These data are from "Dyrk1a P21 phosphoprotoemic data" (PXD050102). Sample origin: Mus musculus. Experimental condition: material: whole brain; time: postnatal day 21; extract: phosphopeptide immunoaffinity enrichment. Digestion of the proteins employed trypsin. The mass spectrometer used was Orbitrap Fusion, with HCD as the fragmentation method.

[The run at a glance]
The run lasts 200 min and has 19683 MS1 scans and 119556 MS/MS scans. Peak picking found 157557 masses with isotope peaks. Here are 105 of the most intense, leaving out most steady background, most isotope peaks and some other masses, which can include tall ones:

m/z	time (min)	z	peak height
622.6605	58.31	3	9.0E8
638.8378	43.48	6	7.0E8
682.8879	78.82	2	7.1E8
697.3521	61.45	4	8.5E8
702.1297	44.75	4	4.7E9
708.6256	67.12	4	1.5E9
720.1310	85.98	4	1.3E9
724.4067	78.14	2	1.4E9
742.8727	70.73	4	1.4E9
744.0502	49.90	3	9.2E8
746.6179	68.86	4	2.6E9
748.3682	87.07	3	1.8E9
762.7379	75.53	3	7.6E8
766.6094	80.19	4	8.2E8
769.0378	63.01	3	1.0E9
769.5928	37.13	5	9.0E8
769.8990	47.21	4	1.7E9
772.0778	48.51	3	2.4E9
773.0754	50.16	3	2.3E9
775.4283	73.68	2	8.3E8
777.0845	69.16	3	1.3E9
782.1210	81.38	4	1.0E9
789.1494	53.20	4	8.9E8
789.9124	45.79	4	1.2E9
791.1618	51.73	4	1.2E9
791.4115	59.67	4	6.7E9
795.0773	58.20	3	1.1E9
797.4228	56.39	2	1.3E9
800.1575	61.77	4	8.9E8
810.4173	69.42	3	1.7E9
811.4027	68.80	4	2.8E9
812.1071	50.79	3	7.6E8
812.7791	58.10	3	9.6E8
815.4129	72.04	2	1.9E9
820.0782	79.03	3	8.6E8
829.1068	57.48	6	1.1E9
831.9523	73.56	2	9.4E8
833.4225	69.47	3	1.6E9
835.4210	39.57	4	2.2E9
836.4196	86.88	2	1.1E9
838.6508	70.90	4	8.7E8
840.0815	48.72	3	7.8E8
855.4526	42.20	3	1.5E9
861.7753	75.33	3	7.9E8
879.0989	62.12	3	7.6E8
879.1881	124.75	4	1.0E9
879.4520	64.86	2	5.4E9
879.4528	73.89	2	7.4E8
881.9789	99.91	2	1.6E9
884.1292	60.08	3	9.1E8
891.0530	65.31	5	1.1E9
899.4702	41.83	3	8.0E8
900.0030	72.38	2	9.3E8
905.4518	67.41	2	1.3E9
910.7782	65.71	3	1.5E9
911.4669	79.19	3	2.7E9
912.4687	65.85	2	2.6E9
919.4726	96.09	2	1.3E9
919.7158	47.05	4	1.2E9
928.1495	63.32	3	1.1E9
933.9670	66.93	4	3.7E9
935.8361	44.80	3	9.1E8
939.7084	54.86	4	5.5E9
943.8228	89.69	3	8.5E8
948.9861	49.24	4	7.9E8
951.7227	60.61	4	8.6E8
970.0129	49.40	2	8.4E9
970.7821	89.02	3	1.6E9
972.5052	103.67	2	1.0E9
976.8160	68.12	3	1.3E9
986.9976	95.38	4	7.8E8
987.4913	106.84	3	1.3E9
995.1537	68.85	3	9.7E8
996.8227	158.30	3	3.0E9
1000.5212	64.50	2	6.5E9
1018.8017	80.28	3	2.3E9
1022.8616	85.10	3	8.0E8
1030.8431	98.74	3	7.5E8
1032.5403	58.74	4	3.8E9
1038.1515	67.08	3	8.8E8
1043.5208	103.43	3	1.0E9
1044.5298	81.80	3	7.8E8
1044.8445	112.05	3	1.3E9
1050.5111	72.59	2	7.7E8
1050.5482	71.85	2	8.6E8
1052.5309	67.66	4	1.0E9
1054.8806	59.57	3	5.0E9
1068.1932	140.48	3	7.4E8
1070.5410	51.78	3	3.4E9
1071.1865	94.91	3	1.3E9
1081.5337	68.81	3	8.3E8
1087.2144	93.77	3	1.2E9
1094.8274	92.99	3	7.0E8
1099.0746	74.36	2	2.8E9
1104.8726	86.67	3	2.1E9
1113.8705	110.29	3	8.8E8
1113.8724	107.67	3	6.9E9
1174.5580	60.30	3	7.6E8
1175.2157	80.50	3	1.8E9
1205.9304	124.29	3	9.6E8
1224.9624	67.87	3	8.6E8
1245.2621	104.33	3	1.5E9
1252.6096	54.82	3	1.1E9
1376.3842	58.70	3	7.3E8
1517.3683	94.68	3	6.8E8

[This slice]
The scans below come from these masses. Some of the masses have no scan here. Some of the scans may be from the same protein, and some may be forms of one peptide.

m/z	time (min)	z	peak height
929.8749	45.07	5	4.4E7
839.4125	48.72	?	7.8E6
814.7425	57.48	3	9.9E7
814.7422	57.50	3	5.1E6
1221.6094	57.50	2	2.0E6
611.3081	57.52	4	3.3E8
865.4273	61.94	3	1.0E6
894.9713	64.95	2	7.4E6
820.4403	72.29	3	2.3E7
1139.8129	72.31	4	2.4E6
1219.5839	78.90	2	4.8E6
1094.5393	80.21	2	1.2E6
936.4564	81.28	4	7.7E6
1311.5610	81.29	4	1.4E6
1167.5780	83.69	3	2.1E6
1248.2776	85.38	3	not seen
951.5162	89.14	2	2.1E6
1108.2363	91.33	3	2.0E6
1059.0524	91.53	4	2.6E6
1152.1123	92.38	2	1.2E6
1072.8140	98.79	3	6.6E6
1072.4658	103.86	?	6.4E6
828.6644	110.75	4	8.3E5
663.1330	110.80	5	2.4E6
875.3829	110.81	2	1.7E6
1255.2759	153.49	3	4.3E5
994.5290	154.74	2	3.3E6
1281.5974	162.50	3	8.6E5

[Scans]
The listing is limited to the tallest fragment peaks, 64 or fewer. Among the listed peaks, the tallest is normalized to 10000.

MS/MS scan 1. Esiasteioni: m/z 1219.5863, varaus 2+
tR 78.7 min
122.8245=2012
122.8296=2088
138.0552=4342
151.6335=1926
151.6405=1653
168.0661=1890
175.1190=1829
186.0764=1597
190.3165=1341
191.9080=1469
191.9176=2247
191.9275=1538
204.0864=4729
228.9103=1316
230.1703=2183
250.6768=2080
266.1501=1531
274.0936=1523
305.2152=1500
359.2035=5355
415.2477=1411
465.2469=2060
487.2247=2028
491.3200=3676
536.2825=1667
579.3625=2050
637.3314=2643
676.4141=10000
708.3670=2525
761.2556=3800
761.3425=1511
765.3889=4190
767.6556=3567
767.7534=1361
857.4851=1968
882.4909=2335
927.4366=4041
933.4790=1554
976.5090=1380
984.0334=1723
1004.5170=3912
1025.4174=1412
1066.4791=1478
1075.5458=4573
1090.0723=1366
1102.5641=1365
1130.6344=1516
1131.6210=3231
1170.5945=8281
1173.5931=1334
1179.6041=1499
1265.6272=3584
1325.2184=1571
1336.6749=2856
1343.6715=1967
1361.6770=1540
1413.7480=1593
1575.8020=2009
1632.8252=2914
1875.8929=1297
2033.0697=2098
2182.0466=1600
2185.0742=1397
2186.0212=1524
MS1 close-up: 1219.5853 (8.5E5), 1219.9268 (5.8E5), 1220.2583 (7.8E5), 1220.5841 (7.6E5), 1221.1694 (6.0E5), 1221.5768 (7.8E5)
Interpretation: (+304.21)-C(+57.02)ATAGPAAAPAAVPC(+57.02)ELS(+79.97)PSR (prob. 99%)
Peak labels: 175.12: y1 | 359.20: y3 | 1025.42: y8 | 465.25: b1 | 536.28: b2 | 637.33: b3 | 708.37: b4 | 765.39: b5 | 933.48: b7 | 1004.52: b8 | 1075.55: b9 | 1413.75: b13 | 927.44: y8-H3PO4 | 1265.63: y12-H3PO4 | 1336.67: y13-H3PO4 | 1575.80: y16-H3PO4 | 1632.83: y17-H3PO4 | 1170.59: precursor-H3PO4++ | 305.22: cleaved tag

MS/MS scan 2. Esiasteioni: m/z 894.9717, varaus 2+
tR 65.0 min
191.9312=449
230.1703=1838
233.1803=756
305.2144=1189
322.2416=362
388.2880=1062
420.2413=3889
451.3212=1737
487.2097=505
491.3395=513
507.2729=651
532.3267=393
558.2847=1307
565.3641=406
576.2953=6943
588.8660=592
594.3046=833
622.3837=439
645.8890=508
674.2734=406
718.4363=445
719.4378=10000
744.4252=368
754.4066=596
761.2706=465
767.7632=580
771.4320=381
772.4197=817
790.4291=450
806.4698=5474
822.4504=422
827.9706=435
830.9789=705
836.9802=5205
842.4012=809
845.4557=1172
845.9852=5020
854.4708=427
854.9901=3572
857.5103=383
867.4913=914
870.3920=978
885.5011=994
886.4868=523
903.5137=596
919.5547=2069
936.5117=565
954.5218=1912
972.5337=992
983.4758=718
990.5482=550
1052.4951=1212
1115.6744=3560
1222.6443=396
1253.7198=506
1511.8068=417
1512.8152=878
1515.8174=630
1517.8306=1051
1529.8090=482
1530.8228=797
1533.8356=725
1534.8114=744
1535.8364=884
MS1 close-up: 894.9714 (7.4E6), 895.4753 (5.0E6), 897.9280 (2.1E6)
Interpretation: (+304.21)-DSS(+79.97)PVLSPGNK(+304.21) (prob. 99%)
Peak labels: 451.32: y1 | 565.36: y2 | 622.38: y3 | 719.44: y4 | 806.47: y5 | 919.55: y6 | 1115.67: y8 | 420.24: b1 | 507.27: b2 | 674.27: b3 | 870.39: b5 | 983.48: b6 | 576.30: b3-H3PO4 | 772.42: b5-H3PO4 | 885.50: b6-H3PO4 | 972.53: b7-H3PO4 | 1052.50: b7-H2O | 842.40: a5 | 845.99: precursor-H3PO4++ | 305.21: cleaved tag

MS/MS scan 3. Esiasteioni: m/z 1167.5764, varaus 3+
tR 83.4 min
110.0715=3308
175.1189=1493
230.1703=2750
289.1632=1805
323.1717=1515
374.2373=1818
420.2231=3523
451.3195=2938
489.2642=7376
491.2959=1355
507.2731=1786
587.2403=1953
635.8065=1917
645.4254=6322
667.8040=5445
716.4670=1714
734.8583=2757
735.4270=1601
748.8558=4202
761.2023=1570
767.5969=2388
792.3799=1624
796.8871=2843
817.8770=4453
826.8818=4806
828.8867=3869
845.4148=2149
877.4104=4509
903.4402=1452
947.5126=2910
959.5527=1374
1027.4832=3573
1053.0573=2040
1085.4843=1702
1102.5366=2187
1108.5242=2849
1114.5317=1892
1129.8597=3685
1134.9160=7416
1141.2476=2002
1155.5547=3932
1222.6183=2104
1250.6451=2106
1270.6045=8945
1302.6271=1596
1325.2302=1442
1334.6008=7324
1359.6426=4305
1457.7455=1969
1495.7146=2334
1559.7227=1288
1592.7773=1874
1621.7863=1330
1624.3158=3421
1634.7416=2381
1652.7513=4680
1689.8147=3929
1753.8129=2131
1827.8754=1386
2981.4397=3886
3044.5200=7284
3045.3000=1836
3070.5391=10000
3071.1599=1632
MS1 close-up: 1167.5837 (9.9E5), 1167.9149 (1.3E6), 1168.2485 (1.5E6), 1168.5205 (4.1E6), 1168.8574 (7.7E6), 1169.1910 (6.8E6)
Interpretation: (+304.21)-S(+79.97)DPTSEGPGPSPNPPSWVRPDNEAPPK(+304.21) (prob. 75%); or (+304.21)-SDPT(+79.97)SEGPGPSPNPPSWVRPDNEAPPK(+304.21) (prob. 10%)
Localization is not certain.
Peak labels (first sequence): 451.32: y1 | 645.43: y3 | 716.47: y4 | 959.55: y6 | 947.51: y14++ | 1053.06: y16++ | 1250.65: y21++ | 1457.75: y25++ | 587.24: b2 | 489.26: b2-H3PO4 | 903.44: b6-H3PO4 | 1114.53: b9-H3PO4 | 1134.92: precursor-H3PO4+++

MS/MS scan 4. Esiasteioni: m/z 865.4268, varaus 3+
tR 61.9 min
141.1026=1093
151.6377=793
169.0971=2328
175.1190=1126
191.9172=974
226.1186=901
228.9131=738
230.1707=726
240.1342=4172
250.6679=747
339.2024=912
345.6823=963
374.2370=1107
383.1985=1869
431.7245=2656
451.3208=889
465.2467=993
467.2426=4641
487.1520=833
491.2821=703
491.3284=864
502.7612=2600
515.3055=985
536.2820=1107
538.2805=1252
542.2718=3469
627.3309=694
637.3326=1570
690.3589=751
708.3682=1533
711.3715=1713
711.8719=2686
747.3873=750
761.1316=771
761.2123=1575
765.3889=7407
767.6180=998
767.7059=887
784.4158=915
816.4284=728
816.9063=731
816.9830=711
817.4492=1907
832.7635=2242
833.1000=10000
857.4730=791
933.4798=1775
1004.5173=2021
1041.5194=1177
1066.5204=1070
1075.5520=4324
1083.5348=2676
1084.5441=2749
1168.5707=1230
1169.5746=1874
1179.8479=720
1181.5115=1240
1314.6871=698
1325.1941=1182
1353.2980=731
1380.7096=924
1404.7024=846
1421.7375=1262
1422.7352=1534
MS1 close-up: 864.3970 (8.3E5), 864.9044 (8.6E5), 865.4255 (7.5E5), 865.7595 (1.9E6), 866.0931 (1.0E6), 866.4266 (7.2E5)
Relative to scan 1, the neutral mass is about 156.10 Da heavier. The peaks in common include scan 1's b2, b3, b4, b5, b7, b8, b9 and y1. Shifted by that mass: scan 1's y3 to 515.31 (y4 here), y8 to 1181.51 (y9 here).
Interpretation: (+304.21)-C(+57.02)ATAGPAAAPAAVPC(+57.02)ELS(+79.97)PSRR (prob. 90%); or (+304.21)-C(+57.02)ATAGPAAAPAAVPC(+57.02)ELSPS(+79.97)RR (prob. 10%)
Localization is not certain.
Peak labels (first sequence): 175.12: y1 | 515.31: y4 | 1181.51: y9 | 465.25: b1 | 536.28: b2 | 637.33: b3 | 708.37: b4 | 765.39: b5 | 933.48: b7 | 1004.52: b8 | 1075.55: b9 | 1314.69: b12 | 1083.53: y9-H3PO4 | 542.27: y9-H3PO4++ | 627.33: y11-H3PO4++ | 1421.74: y13-H3PO4 | 711.37: y13-H3PO4++ | 690.36: b4-H2O | 832.76: precursor-H3PO4+++ | 226.12: int. AGP | 240.13: int. PAA | 339.20: int. PAAV | 711.87: y13-H3PO4++ isotope | 1084.54: y9-H3PO4 isotope | 1422.74: y13-H3PO4 isotope

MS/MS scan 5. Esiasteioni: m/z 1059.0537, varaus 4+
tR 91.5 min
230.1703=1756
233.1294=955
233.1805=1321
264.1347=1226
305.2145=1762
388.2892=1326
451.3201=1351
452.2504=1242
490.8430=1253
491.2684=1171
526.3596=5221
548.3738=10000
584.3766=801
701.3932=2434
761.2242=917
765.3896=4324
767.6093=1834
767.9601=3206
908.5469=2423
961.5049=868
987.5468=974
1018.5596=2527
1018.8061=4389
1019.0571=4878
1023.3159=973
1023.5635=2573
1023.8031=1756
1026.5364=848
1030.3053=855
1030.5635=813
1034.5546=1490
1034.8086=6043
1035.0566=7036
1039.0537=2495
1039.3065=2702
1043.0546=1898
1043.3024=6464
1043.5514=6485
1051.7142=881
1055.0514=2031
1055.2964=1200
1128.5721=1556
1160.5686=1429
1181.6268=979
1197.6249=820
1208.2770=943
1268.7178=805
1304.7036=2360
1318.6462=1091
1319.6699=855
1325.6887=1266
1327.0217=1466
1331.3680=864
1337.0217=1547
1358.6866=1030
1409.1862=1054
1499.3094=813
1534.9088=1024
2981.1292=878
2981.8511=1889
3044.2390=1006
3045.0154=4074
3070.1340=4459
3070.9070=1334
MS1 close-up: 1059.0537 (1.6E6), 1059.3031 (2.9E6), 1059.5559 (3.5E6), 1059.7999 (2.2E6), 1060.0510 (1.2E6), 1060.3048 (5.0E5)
Interpretation: (+304.21)-M(+15.99)AGANPYLGEEAEGLAAERS(+79.97)PLAPAAEDAK(+304.21)PK(+304.21) (prob. 90%)
Peak labels: 451.32: y1 | 548.37: y2 | 490.84: y3++ | 1051.71: y4 | 526.36: y4++ | 1534.91: y9 | 767.96: y9++ | 908.55: y12++ | 452.25: b1 | 765.39: b5 | 1499.31: y24-H3PO4++ | 701.39: b5-CH4SO | 961.50: b7-CH4SO | 1160.57: b20-H3PO4++ | 1034.55: precursor-H3PO4++++ | 1043.05: precursor-CH4SO++++ | 305.21: cleaved tag | 1034.81: precursor-H3PO4++++ isotope | 1035.06: precursor-H3PO4++++ 2nd isotope | 1043.30: precursor-CH4SO++++ isotope | 1043.55: precursor-CH4SO++++ 2nd isotope

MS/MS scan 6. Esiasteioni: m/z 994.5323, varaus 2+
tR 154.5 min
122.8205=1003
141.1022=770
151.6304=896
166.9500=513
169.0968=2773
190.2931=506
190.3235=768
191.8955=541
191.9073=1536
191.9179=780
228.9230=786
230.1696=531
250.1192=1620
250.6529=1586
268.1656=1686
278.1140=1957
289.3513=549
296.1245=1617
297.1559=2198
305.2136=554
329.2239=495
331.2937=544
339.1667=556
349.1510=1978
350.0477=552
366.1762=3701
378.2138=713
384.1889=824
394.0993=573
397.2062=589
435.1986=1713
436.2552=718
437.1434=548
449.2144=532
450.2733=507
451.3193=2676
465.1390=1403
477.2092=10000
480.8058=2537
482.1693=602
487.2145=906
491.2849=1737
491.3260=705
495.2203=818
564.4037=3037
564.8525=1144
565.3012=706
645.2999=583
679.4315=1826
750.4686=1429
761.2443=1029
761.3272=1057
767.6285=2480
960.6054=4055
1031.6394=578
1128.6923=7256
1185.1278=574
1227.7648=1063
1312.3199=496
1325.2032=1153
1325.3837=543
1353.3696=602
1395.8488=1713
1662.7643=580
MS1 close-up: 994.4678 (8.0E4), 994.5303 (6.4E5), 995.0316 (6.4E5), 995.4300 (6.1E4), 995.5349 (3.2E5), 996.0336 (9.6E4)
Interpretation: (+42.01)-SS(+79.97)PAQPAVPAPLADLK(+304.21) (prob. 95%); or (+42.01)-S(+79.97)SPAQPAVPAPLADLK(+304.21) (prob. 5%)
Localization is not certain.
Peak labels (first sequence): 451.32: y1 | 564.40: y2 | 679.43: y3 | 750.47: y4 | 960.61: y6 | 1031.64: y7 | 1128.69: y8 | 564.85: y8++ | 1227.76: y9 | 1395.85: y11 | 394.10: b3 | 465.14: b4 | 296.12: b3-H3PO4 | 495.22: b5-H3PO4 | 437.14: a4 | 268.17: int. PAV | 297.16: int. PAQ | 397.21: int. PLAD | 436.26: int. PAVPA | 450.27: int. PAPLA | 565.30: int. PAPLAD | 305.21: cleaved tag

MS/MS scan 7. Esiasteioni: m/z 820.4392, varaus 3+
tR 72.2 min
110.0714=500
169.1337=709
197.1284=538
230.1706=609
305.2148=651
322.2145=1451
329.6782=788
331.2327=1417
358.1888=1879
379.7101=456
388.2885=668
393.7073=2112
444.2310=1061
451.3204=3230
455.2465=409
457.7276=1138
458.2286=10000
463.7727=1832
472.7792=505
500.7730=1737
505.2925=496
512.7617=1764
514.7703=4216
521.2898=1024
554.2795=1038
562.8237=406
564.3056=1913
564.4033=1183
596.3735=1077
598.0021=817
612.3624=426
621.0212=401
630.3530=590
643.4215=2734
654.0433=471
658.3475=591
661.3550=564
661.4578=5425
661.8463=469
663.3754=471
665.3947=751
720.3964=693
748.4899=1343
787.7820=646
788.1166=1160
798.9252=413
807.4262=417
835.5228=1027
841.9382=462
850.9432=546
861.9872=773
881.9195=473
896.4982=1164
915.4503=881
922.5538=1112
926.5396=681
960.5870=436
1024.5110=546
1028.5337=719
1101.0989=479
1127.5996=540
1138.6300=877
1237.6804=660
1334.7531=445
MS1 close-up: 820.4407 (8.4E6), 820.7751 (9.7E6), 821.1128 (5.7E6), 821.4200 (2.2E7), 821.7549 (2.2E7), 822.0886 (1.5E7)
Interpretation: (+304.21)-RIS(+79.97)PADTPVSESSSPLK(+304.21) (prob. 99%)
Peak labels: 451.32: y1 | 564.40: y2 | 661.46: y3 | 331.23: y3++ | 748.49: y4 | 835.52: y5 | 922.55: y6 | 1138.63: y8 | 1334.75: y10 | 455.25: b5++ | 1024.51: b6 | 512.76: b6++ | 643.42: b3-H3PO4 | 322.21: b3-H3PO4++ | 926.54: b6-H3PO4 | 463.77: b6-H3PO4++ | 554.28: b7-H2O++ | 562.82: b8-H3PO4++ | 612.36: b9-H3PO4++ | 720.40: b11-H3PO4++ | 807.43: b13-H3PO4++ | 850.94: b14-H3PO4++ | 787.78: precursor-H3PO4+++ | 169.13: int. PV-CO | 197.13: int. PV | 305.21: cleaved tag | 788.12: precursor-H3PO4+++ isotope

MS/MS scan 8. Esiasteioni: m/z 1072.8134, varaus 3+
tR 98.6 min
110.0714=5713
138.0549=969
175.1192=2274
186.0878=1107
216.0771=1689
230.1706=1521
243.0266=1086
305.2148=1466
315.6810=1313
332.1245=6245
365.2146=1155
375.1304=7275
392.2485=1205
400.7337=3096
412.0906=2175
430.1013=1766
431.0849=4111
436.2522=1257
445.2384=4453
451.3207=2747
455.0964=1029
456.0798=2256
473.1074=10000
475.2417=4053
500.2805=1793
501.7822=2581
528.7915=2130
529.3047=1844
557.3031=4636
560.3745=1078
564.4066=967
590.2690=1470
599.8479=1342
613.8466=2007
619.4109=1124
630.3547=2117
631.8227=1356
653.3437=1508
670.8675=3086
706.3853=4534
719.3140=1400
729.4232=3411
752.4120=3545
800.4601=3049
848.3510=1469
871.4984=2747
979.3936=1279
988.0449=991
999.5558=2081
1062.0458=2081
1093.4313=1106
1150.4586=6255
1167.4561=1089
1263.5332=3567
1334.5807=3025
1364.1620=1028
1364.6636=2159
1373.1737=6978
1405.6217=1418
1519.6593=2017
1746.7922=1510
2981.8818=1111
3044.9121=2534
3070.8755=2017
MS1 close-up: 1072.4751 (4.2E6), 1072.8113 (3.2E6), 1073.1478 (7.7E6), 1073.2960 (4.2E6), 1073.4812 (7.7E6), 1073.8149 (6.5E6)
Interpretation: unassigned

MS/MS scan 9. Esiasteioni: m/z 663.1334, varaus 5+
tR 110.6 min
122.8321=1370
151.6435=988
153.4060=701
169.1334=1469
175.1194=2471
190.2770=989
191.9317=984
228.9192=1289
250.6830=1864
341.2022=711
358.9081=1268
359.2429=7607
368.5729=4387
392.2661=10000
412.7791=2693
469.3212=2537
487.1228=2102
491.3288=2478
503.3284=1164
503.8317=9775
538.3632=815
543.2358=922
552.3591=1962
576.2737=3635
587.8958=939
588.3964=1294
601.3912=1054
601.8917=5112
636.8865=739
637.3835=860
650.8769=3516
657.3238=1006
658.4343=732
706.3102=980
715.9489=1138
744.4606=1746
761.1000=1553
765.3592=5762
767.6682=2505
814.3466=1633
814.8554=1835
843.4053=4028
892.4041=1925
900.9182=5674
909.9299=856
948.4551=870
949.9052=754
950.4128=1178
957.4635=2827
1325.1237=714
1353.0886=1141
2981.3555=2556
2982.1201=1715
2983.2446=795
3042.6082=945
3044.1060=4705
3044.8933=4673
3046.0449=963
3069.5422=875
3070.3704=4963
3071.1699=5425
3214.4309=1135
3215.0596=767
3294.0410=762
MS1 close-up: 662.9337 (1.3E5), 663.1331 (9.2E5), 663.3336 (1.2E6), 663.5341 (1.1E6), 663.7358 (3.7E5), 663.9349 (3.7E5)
Interpretation: (+304.21)-SK(+304.21)LS(+79.97)PVLDGVSELRHS(+79.97)FDGSAADR (prob. 95%)
Peak labels: 175.12: y1 | 576.27: y6 | 706.31: y12++ | 814.35: y14++ | 543.24: y14+++ | 949.91: y17++ | 412.78: b2++ | 469.32: b3++ | 650.88: b6++ | 657.32: y12-H3PO4++ | 765.36: y14-H3PO4++ | 843.41: y16-H3PO4++ | 900.92: y17-H3PO4++ | 957.46: y18-H3PO4++ | 503.83: b4-H3PO4++ | 552.36: b5-H3PO4++ | 601.89: b6-H3PO4++ | 658.43: b7-H3PO4++ | 715.95: b8-H3PO4++ | 744.46: b9-H3PO4++ | 487.12: int. S(+79.97)FDG | 814.86: y14++ isotope | 950.41: y17++ isotope

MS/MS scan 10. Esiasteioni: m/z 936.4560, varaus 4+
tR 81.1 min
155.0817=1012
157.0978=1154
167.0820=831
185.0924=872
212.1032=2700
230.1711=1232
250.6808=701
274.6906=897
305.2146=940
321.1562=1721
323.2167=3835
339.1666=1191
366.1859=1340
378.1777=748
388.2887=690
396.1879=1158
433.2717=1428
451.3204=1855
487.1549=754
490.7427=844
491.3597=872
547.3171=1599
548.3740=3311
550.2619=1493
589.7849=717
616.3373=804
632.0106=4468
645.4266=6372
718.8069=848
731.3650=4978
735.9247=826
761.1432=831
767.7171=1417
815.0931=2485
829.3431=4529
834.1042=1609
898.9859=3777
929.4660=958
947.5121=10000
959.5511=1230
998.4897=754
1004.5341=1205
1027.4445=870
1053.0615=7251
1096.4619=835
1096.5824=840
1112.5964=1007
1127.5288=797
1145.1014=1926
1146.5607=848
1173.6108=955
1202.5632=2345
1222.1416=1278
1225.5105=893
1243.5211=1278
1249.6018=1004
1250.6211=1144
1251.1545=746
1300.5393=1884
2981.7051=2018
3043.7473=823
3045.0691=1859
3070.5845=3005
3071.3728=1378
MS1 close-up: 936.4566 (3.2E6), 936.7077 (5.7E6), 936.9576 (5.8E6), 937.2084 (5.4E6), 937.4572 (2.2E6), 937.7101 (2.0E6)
Interpretation: (+304.21)-QNS(+79.97)DPTSEGPGPSPNPPSWVRPDNEAPPK(+304.21) (prob. 99%)
Peak labels: 451.32: y1 | 548.37: y2 | 274.69: y2++ | 645.43: y3 | 323.22: y3++ | 959.55: y6 | 898.99: y13++ | 947.51: y14++ | 632.01: y14+++ | 1004.53: y15++ | 1053.06: y16++ | 1096.58: y17++ | 1145.10: y18++ | 1173.61: y19++ | 1222.14: y20++ | 815.09: y20+++ | 834.10: y21+++ | 433.27: b1 | 547.32: b2 | 829.34: b4 | 1027.44: b6 | 1243.52: b8 | 1300.54: b9 | 616.34: b3-H3PO4 | 731.37: b4-H3PO4 | 929.47: b6-H3PO4 | 1096.46: b7-H2O | 1225.51: b8-H2O | 1202.56: b9-H3PO4 | 155.08: int. GP | 157.10: int. PS-CO | 167.08: int. PS-H2O | 185.09: int. PS | 212.10: int. PN | 339.17: int. PGPS | 396.19: int. PSPN | 550.26: int. PGPSPN | 305.21: cleaved tag

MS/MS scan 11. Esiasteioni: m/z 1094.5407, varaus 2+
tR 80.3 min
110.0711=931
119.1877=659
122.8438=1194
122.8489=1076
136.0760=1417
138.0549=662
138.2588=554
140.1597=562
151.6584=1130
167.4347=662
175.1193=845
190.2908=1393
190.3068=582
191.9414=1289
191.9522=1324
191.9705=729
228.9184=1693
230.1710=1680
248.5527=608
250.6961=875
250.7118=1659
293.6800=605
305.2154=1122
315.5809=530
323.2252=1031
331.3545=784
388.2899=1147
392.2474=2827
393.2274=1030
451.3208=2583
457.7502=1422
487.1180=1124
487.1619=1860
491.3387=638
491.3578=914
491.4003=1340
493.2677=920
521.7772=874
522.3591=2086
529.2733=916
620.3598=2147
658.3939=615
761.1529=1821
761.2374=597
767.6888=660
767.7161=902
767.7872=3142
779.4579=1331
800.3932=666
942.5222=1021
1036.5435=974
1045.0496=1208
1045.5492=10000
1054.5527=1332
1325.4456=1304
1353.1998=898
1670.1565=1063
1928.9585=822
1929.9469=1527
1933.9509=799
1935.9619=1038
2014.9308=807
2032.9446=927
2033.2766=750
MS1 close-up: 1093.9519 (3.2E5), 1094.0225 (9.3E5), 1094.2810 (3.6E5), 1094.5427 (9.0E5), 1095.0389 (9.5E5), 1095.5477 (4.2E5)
Interpretation: (+304.21)-SIDSS(+79.97)DSGIYEQAK(+304.21) (prob. 35%); or (+304.21)-SIDS(+79.97)SDSGIYEQAK(+304.21) (prob. 35%); or (+304.21)-SIDSSDS(+79.97)GIYEQAK(+304.21) (prob. 15%)
Localization is not certain.
Peak labels (first sequence): 451.32: y1 | 522.36: y2 | 779.46: y4 | 942.52: y5 | 392.25: b1 | 620.36: b3 | 1045.55: precursor-H3PO4++ | 136.08: imm Y | 305.22: cleaved tag

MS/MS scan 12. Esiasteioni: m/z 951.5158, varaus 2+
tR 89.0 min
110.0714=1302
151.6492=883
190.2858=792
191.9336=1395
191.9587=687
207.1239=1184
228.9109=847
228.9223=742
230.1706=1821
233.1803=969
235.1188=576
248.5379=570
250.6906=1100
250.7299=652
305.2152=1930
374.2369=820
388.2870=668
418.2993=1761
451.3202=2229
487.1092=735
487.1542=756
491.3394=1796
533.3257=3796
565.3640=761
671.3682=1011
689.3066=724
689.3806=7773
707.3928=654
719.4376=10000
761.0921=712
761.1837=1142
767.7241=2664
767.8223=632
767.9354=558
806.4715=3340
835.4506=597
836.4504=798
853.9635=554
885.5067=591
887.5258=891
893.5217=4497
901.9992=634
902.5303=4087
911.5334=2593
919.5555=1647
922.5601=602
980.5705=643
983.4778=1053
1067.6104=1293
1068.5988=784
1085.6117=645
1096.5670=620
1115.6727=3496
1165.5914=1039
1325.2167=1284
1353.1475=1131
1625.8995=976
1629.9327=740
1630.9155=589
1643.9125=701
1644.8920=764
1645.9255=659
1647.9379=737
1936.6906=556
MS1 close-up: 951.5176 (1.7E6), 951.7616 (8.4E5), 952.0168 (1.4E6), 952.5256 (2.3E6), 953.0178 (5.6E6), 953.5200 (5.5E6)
Relative to scan 2, the neutral mass is about 113.09 Da heavier. Recurring here: scan 2's y1, y2, y4, y5, y6 and y8. Shifted by that mass: scan 2's b1 to 533.33 (b2 here), b5 to 983.48 (b6 here), b6 to 1096.57 (b7 here).
Interpretation: (+304.21)-LDSS(+79.97)PVLSPGNK(+304.21) (prob. 90%); or (+304.21)-LDS(+79.97)SPVLSPGNK(+304.21) (prob. 5%)
Localization is not certain.
Peak labels (first sequence): 451.32: y1 | 565.36: y2 | 719.44: y4 | 806.47: y5 | 919.56: y6 | 1115.67: y8 | 418.30: b1 | 533.33: b2 | 983.48: b6 | 1096.57: b7 | 689.38: b4-H3PO4 | 885.51: b6-H3PO4 | 1085.61: b8-H3PO4 | 1165.59: b8-H2O | 902.53: precursor-H3PO4++ | 305.22: cleaved tag

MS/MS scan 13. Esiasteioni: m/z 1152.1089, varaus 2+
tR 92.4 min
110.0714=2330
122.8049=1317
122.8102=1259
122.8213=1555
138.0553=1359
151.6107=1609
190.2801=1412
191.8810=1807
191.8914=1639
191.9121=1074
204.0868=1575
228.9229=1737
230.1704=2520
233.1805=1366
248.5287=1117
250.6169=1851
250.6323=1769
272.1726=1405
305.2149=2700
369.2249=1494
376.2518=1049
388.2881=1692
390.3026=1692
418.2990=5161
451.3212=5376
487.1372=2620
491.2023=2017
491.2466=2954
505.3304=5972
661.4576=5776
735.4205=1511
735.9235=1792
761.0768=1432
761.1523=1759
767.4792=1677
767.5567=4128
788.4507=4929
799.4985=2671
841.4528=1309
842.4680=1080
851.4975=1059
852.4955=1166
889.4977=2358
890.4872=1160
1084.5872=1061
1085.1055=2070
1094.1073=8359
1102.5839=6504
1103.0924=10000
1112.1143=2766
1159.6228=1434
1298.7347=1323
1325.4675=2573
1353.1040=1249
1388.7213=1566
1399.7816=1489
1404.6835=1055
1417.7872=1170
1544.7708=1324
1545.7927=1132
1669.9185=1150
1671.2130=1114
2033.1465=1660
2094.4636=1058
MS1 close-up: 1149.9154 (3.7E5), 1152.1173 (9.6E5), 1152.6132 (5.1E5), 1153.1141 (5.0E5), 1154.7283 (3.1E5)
Interpretation: (+304.21)-ISPADTPVSESSS(+79.97)PLK(+304.21) (prob. 80%); or (+304.21)-ISPADTPVSESS(+79.97)SPLK(+304.21) (prob. 5%)
Localization is not certain.
Peak labels (first sequence): 451.32: y1 | 661.46: y3 | 418.30: b1 | 505.33: b2 | 788.45: b5 | 889.50: b6 | 1388.72: b11 | 1417.79: y11-H3PO4 | 1544.77: b13-H3PO4 | 390.30: a1 | 305.21: cleaved tag

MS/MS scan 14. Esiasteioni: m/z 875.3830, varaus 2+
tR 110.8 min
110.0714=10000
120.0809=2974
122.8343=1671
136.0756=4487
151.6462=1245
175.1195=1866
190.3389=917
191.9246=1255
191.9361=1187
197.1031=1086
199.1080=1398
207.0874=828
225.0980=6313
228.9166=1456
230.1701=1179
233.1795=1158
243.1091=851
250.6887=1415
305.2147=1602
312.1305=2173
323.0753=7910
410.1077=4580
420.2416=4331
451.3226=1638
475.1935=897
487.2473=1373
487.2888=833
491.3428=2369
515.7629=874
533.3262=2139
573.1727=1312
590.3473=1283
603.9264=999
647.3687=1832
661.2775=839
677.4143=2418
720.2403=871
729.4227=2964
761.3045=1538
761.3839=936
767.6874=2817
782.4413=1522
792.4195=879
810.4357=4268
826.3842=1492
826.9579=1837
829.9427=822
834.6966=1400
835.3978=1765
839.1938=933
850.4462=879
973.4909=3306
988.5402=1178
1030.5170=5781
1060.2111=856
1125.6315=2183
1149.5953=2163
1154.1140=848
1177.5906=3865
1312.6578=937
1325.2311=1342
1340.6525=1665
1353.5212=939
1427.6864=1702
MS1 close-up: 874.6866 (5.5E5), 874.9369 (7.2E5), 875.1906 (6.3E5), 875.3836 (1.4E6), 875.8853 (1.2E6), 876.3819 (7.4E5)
Interpretation: (+304.21)-DIGGYYGFYSHS(+79.97) (prob. 80%); or (+304.21)-DIGGYYGFYS(+79.97)HS (prob. 15%)
Localization is not certain.
Peak labels (first sequence): 323.08: y2 | 410.11: y3 | 573.17: y4 | 720.24: y5 | 420.24: b1 | 533.33: b2 | 590.35: b3 | 647.37: b4 | 810.44: b5 | 973.49: b6 | 1030.52: b7 | 1177.59: b8 | 1340.65: b9 | 1427.69: b10 | 225.10: y2-H3PO4 | 312.13: y3-H3PO4 | 475.19: y4-H3PO4 | 792.42: b5-H2O | 782.44: a5 | 1149.60: a8 | 1312.66: a9 | 826.38: precursor-H3PO4++ | 110.07: imm H | 120.08: imm F | 136.08: imm Y | 305.21: cleaved tag

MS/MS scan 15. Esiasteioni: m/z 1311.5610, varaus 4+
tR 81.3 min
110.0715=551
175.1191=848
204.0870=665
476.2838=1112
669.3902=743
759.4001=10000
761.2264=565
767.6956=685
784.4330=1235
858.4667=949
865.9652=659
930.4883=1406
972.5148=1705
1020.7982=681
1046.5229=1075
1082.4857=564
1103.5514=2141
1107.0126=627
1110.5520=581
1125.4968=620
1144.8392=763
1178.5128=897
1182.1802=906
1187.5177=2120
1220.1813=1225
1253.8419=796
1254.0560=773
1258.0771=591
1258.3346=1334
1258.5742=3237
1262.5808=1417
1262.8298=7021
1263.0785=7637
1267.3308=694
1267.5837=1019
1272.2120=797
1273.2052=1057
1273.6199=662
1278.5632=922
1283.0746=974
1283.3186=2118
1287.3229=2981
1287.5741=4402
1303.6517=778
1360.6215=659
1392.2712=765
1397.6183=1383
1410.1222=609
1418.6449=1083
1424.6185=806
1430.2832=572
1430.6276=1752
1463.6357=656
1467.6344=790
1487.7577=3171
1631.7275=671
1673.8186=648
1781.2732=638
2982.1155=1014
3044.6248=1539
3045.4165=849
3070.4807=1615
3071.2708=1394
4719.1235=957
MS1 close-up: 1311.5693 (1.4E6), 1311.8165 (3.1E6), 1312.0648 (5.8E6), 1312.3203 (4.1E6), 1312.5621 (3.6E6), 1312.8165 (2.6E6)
Interpretation: (+304.21)-RGEK(+304.21)EETEYEYS(+79.97)GS(+79.97)EEEDDSHGEEGEPSSIMNVPGESTLR (prob. 55%); or (+304.21)-RGEK(+304.21)EETEYEYS(+79.97)GSEEEDDS(+79.97)HGEEGEPSSIMNVPGESTLR (prob. 20%)
Localization is not certain.
Peak labels (first sequence): 175.12: y1 | 476.28: y4 | 759.40: y7 | 858.47: y8 | 972.51: y9 | 1103.55: y10 | 1487.76: y14 | 1673.82: y16 | 1107.01: y21++ | 669.39: b6++ | 784.43: b8++ | 865.97: b9++ | 930.49: b10++ | 1046.52: b12-H3PO4++ | 1287.57: b16-H3PO4++ | 110.07: imm H

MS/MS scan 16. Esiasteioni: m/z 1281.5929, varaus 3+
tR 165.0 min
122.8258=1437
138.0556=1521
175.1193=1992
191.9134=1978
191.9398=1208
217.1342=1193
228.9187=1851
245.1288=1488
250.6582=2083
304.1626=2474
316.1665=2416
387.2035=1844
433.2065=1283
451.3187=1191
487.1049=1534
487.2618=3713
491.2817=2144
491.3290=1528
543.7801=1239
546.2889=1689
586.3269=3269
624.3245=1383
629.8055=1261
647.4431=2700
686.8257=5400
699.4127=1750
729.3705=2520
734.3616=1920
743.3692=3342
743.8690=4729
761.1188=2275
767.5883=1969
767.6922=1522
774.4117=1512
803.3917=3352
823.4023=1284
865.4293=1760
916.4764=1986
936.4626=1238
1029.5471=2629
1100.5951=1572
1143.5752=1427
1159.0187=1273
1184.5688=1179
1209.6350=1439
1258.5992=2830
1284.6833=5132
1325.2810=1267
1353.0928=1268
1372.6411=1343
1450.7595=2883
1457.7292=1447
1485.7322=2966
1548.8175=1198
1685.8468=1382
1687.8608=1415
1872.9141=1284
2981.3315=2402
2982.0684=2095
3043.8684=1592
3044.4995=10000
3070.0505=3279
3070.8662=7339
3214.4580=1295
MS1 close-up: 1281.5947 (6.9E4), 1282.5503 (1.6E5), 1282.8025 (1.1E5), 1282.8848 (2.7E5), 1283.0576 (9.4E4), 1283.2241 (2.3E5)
Interpretation: (+304.21)-SGHLGSGEGGNGGLPFAAC(+57.02)S(+79.97)PPS(+79.97)PSALIQELEER (prob. 90%)
Peak labels: 175.12: y1 | 304.16: y2 | 433.21: y3 | 546.29: y4 | 803.39: y6 | 916.48: y7 | 1100.60: y9 | 1284.68: y11 | 823.40: y14++ | 586.33: b3 | 699.41: b4 | 543.78: b9++ | 1143.58: b10 | 1450.76: y13-H3PO4 | 774.41: y14-H3PO4++ | 734.36: b14-NH3++ | 316.17: int. PFA | 387.20: int. PFAA

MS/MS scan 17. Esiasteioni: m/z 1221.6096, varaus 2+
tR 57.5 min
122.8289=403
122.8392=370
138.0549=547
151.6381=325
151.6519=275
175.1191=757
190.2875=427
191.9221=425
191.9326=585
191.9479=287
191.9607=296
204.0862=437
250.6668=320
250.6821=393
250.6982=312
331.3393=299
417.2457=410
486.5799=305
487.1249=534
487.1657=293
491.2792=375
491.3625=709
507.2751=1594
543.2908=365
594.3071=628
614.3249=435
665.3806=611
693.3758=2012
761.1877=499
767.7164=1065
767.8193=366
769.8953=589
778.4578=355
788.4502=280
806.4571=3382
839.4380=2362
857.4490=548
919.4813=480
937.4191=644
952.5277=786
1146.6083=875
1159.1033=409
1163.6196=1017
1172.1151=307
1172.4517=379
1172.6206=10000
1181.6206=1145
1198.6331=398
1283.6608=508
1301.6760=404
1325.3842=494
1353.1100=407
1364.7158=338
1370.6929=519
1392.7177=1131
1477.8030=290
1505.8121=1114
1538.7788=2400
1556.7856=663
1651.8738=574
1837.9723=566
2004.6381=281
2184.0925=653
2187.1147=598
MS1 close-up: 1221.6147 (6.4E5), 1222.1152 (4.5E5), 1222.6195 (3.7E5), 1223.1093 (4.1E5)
Interpretation: (+304.21)-SDSVLPASHGHLPQAGS(+79.97)LER (prob. 99%)
Peak labels: 175.12: y1 | 417.25: y3 | 937.42: y8 | 507.28: b2 | 594.31: b3 | 693.38: b4 | 806.46: b5 | 1198.63: b9 | 1392.72: b11 | 1505.81: b12 | 543.29: y5-H3PO4 | 614.32: y6-H3PO4 | 839.44: y8-H3PO4 | 952.53: y9-H3PO4 | 1146.61: y11-H3PO4 | 1283.66: y12-H3PO4 | 1370.69: y13-H3PO4 | 1538.78: y15-H3PO4 | 769.90: y15-H3PO4++ | 1651.87: y16-H3PO4 | 1837.97: y18-H3PO4 | 919.48: y18-H3PO4++ | 788.45: b5-H2O | 857.45: b14-NH3++ | 665.38: a4 | 1477.80: a12 | 1172.62: precursor-H3PO4++

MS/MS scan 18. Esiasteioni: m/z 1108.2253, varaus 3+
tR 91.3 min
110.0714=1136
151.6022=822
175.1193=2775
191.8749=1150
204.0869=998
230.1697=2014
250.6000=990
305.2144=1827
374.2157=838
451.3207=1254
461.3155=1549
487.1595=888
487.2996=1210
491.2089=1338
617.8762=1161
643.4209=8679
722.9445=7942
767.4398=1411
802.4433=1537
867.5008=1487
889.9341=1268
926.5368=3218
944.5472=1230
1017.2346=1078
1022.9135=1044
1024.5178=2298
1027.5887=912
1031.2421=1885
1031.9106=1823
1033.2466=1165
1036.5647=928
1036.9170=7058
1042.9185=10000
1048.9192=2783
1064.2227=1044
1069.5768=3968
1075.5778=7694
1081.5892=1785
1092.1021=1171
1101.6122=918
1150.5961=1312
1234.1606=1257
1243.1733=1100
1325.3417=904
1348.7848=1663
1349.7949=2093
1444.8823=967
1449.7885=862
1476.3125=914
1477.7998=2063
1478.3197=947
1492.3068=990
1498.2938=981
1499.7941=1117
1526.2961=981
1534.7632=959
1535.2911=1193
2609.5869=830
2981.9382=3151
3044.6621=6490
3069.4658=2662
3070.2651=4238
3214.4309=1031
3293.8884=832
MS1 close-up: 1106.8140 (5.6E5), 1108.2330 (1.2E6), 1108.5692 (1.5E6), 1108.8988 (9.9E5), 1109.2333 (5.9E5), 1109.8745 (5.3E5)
Interpretation: (+304.21)-RIS(+79.97)PADTPVSESSS(+79.97)PLK(+304.21)SEVLAQR (prob. 60%); or (+304.21)-RIS(+79.97)PADTPVS(+79.97)ESSSPLK(+304.21)SEVLAQR (prob. 10%); or (+304.21)-RIS(+79.97)PADTPVSES(+79.97)SSPLK(+304.21)SEVLAQR (prob. 10%); or (+304.21)-RIS(+79.97)PADTPVSESS(+79.97)SPLK(+304.21)SEVLAQR (prob. 5%)
Localization is not certain.
Peak labels (first sequence): 175.12: y1 | 374.22: y3 | 487.30: y4 | 802.44: y7 | 617.88: y8++ | 1444.88: y10 | 722.94: y10++ | 461.32: b1 | 1024.52: b6 | 643.42: b3-H3PO4 | 926.54: b6-H3PO4 | 1027.59: b7-H3PO4 | 1075.58: precursor-H3PO4+++ | 305.21: cleaved tag

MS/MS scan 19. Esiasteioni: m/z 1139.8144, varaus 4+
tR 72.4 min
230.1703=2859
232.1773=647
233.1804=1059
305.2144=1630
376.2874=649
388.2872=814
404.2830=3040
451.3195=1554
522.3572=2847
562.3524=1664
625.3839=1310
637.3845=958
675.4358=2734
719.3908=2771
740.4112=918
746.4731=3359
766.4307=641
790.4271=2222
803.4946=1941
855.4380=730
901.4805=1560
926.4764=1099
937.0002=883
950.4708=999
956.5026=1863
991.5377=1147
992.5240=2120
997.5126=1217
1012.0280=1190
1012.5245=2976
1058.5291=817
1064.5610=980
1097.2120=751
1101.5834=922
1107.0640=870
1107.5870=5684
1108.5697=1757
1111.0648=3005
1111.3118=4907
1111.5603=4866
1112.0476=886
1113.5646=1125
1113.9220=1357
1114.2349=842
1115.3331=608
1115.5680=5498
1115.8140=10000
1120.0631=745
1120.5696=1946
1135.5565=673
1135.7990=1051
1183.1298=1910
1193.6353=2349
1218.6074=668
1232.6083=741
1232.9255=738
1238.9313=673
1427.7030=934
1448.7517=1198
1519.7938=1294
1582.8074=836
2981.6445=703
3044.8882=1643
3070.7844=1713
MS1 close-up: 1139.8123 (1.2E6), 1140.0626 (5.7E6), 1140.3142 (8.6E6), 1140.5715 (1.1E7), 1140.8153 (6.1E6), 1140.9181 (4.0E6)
Interpretation: (+304.21)-VSALAGPS(+79.97)SDDENEEESK(+304.21)PEK(+304.21)EDEPQEDAK(+304.21) (prob. 40%); or (+304.21)-VSALAGPSS(+79.97)DDENEEESK(+304.21)PEK(+304.21)EDEPQEDAK(+304.21) (prob. 35%); or (+304.21)-VSALAGPSSDDENEEES(+79.97)K(+304.21)PEK(+304.21)EDEPQEDAK(+304.21) (prob. 15%)
Localization is not certain.
Peak labels (first sequence): 451.32: y1 | 522.36: y2 | 637.38: y3 | 766.43: y4 | 991.54: y6 | 1012.03: y12++ | 404.28: b1 | 562.35: b3 | 675.44: b4 | 746.47: b5 | 803.49: b6 | 1218.61: b18-H3PO4++ | 376.29: a1 | 1135.56: precursor-NH3++++ | 305.21: cleaved tag | 1135.80: precursor-NH3++++ isotope

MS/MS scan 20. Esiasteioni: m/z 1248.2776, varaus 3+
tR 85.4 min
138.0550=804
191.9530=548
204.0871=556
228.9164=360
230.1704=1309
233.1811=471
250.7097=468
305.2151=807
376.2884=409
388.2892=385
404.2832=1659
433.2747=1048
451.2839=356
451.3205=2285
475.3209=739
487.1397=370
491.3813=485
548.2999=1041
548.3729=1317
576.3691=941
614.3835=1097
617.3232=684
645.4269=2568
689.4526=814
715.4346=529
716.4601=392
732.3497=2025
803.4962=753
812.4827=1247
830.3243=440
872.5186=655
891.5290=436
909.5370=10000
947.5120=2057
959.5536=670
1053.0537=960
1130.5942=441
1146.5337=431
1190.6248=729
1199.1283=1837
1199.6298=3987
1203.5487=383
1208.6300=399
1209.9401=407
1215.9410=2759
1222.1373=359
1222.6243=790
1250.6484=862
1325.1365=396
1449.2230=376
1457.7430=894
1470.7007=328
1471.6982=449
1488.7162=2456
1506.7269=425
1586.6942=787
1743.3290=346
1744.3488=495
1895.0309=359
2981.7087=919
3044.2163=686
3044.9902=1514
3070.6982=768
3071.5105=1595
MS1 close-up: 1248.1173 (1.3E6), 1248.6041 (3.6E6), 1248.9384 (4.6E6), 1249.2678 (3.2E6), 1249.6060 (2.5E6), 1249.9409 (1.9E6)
The same neutral mass as scan 10, at another charge, but 4 min later. A modification may sit on another residue here, which would move the fragments between the two sites. The peaks in common include that scan's b1, y1, y2, y3, y6, y14++ and y16++.
Interpretation: (+304.21)-QNSDPTSEGPGPS(+79.97)PNPPSWVRPDNEAPPK(+304.21) (prob. 60%); or (+304.21)-QNSDPTS(+79.97)EGPGPSPNPPSWVRPDNEAPPK(+304.21) (prob. 15%); or (+304.21)-QNSDPT(+79.97)SEGPGPSPNPPSWVRPDNEAPPK(+304.21) (prob. 15%)
Localization is not certain.
Peak labels (first sequence): 451.32: y1 | 548.37: y2 | 645.43: y3 | 716.46: y4 | 959.55: y6 | 947.51: y14++ | 1053.05: y16++ | 433.27: b1 | 1471.70: b12 | 1488.72: y25-H2O++ | 617.32: b3-NH3 | 732.35: b4-NH3 | 1146.53: b8-NH3 | 1203.55: b9-NH3 | 305.22: cleaved tag

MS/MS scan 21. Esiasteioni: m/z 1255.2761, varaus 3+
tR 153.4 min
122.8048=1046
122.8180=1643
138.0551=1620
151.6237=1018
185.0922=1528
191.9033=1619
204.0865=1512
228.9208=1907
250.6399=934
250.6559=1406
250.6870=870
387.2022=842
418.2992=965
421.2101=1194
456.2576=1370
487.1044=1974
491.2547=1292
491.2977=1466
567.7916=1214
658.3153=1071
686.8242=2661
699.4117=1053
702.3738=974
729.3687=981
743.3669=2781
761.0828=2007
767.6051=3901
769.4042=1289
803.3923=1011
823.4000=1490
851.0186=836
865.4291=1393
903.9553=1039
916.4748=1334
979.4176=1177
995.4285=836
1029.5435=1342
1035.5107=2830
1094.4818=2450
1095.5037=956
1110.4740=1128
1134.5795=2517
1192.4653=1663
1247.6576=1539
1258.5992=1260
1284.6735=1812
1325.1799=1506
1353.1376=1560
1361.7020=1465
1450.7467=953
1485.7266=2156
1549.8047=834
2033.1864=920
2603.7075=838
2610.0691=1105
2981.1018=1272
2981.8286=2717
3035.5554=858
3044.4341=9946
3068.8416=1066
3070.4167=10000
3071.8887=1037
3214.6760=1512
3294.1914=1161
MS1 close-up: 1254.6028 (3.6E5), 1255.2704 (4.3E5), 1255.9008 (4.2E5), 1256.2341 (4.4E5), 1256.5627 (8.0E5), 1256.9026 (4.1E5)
Compared with scan 16, the neutral mass is about 78.95 Da lighter. Recurring here: scan 16's b4, y6, y7, y11 and y14++.
Interpretation: (+304.21)-SGHLGSGEGGN(+0.98)GGLPFAAC(+57.02)SPPS(+79.97)PSALIQELEER (prob. 90%)
Peak labels: 803.39: y6 | 916.47: y7 | 1284.67: y11 | 823.40: y14++ | 699.41: b4 | 1258.60: b11 | 658.32: b12++ | 686.82: b13++ | 1485.73: b14 | 743.37: b14++ | 865.43: b16++ | 1450.75: y13-H3PO4

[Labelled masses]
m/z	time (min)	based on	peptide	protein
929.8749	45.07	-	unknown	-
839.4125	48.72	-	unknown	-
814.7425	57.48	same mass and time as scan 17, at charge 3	(+304.21)-SDSVLPASHGHLPQAGS(+79.97)LER	Mink1
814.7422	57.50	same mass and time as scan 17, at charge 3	(+304.21)-SDSVLPASHGHLPQAGS(+79.97)LER	Mink1
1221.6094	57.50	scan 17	(+304.21)-SDSVLPASHGHLPQAGS(+79.97)LER	Mink1
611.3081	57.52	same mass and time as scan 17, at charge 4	(+304.21)-SDSVLPASHGHLPQAGS(+79.97)LER	Mink1
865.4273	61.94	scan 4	(+304.21)-C(+57.02)ATAGPAAAPAAVPC(+57.02)ELS(+79.97)PSRR (site uncertain)	Dock3
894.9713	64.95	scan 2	(+304.21)-DSS(+79.97)PVLSPGNK(+304.21)	Mink1
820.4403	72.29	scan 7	(+304.21)-RIS(+79.97)PADTPVSESSSPLK(+304.21)	Tbr1
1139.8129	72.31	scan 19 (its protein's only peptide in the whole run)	(+304.21)-VSALAGPS(+79.97)SDDENEEESK(+304.21)PEK(+304.21)EDEPQEDAK(+304.21) (site uncertain)	Hectd1 (rests on one peptide)
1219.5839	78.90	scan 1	(+304.21)-C(+57.02)ATAGPAAAPAAVPC(+57.02)ELS(+79.97)PSR	Dock3
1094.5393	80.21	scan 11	(+304.21)-SIDSS(+79.97)DSGIYEQAK(+304.21) (only a guess)	Tbr1, if the peptide is right
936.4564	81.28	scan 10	(+304.21)-QNS(+79.97)DPTSEGPGPSPNPPSWVRPDNEAPPK(+304.21)	Mink1
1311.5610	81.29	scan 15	(+304.21)-RGEK(+304.21)EETEYEYS(+79.97)GS(+79.97)EEEDDSHGEEGEPSSIMNVPGESTLR (uncertain)	Mink1, if the peptide is right
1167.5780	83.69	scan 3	(+304.21)-S(+79.97)DPTSEGPGPSPNPPSWVRPDNEAPPK(+304.21) (site uncertain)	Mink1
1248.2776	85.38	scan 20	(+304.21)-QNSDPTSEGPGPS(+79.97)PNPPSWVRPDNEAPPK(+304.21) (site uncertain)	Mink1
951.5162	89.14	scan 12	(+304.21)-LDSS(+79.97)PVLSPGNK(+304.21) (site uncertain)	Mink1
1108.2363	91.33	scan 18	(+304.21)-RIS(+79.97)PADTPVSESSS(+79.97)PLK(+304.21)SEVLAQR (site uncertain)	Tbr1
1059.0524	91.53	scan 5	(+304.21)-M(+15.99)AGANPYLGEEAEGLAAERS(+79.97)PLAPAAEDAK(+304.21)PK(+304.21)	Tbr1
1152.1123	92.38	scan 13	(+304.21)-ISPADTPVSESSS(+79.97)PLK(+304.21) (site uncertain)	Tbr1
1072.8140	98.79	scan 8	unknown	-
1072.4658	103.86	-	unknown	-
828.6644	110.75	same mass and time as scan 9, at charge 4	(+304.21)-SK(+304.21)LS(+79.97)PVLDGVSELRHS(+79.97)FDGSAADR	Tbr1
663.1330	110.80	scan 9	(+304.21)-SK(+304.21)LS(+79.97)PVLDGVSELRHS(+79.97)FDGSAADR	Tbr1
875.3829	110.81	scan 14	(+304.21)-DIGGYYGFYSHS(+79.97) (site uncertain)	Tbr1
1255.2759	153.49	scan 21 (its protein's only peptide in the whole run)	(+304.21)-SGHLGSGEGGN(+0.98)GGLPFAAC(+57.02)SPPS(+79.97)PSALIQELEER	Lzts3 (rests on one peptide)
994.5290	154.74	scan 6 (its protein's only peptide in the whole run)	(+42.01)-SS(+79.97)PAQPAVPAPLADLK(+304.21) (site uncertain)	Aldh1a1 (rests on one peptide)
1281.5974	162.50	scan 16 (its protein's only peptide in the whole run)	(+304.21)-SGHLGSGEGGNGGLPFAAC(+57.02)S(+79.97)PPS(+79.97)PSALIQELEER	Lzts3 (rests on one peptide)

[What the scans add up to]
- Scans 1 and 4: 2 peptides of MKIAA0299 protein (Dock3, Q6A088). These scans cover residues 54-75 of its 333 residues.
- Scans 2, 3, 10, 12, 17 and 20: 5 peptides of Misshapen-like kinase 1 (Mink1, Q9JM52). These scans cover residues 642-670, 713-732 and 743-754 of its 1308 residues. Scan 15 may belong here too.
- Scans 5, 7, 9, 13, 14 and 18: 6 peptides of T-box brain protein 1 (Tbr1, Q64336). These scans cover residues 81-104, 575-606, 638-661 and 670-681 of its 681 residues. Scan 11 may belong here too.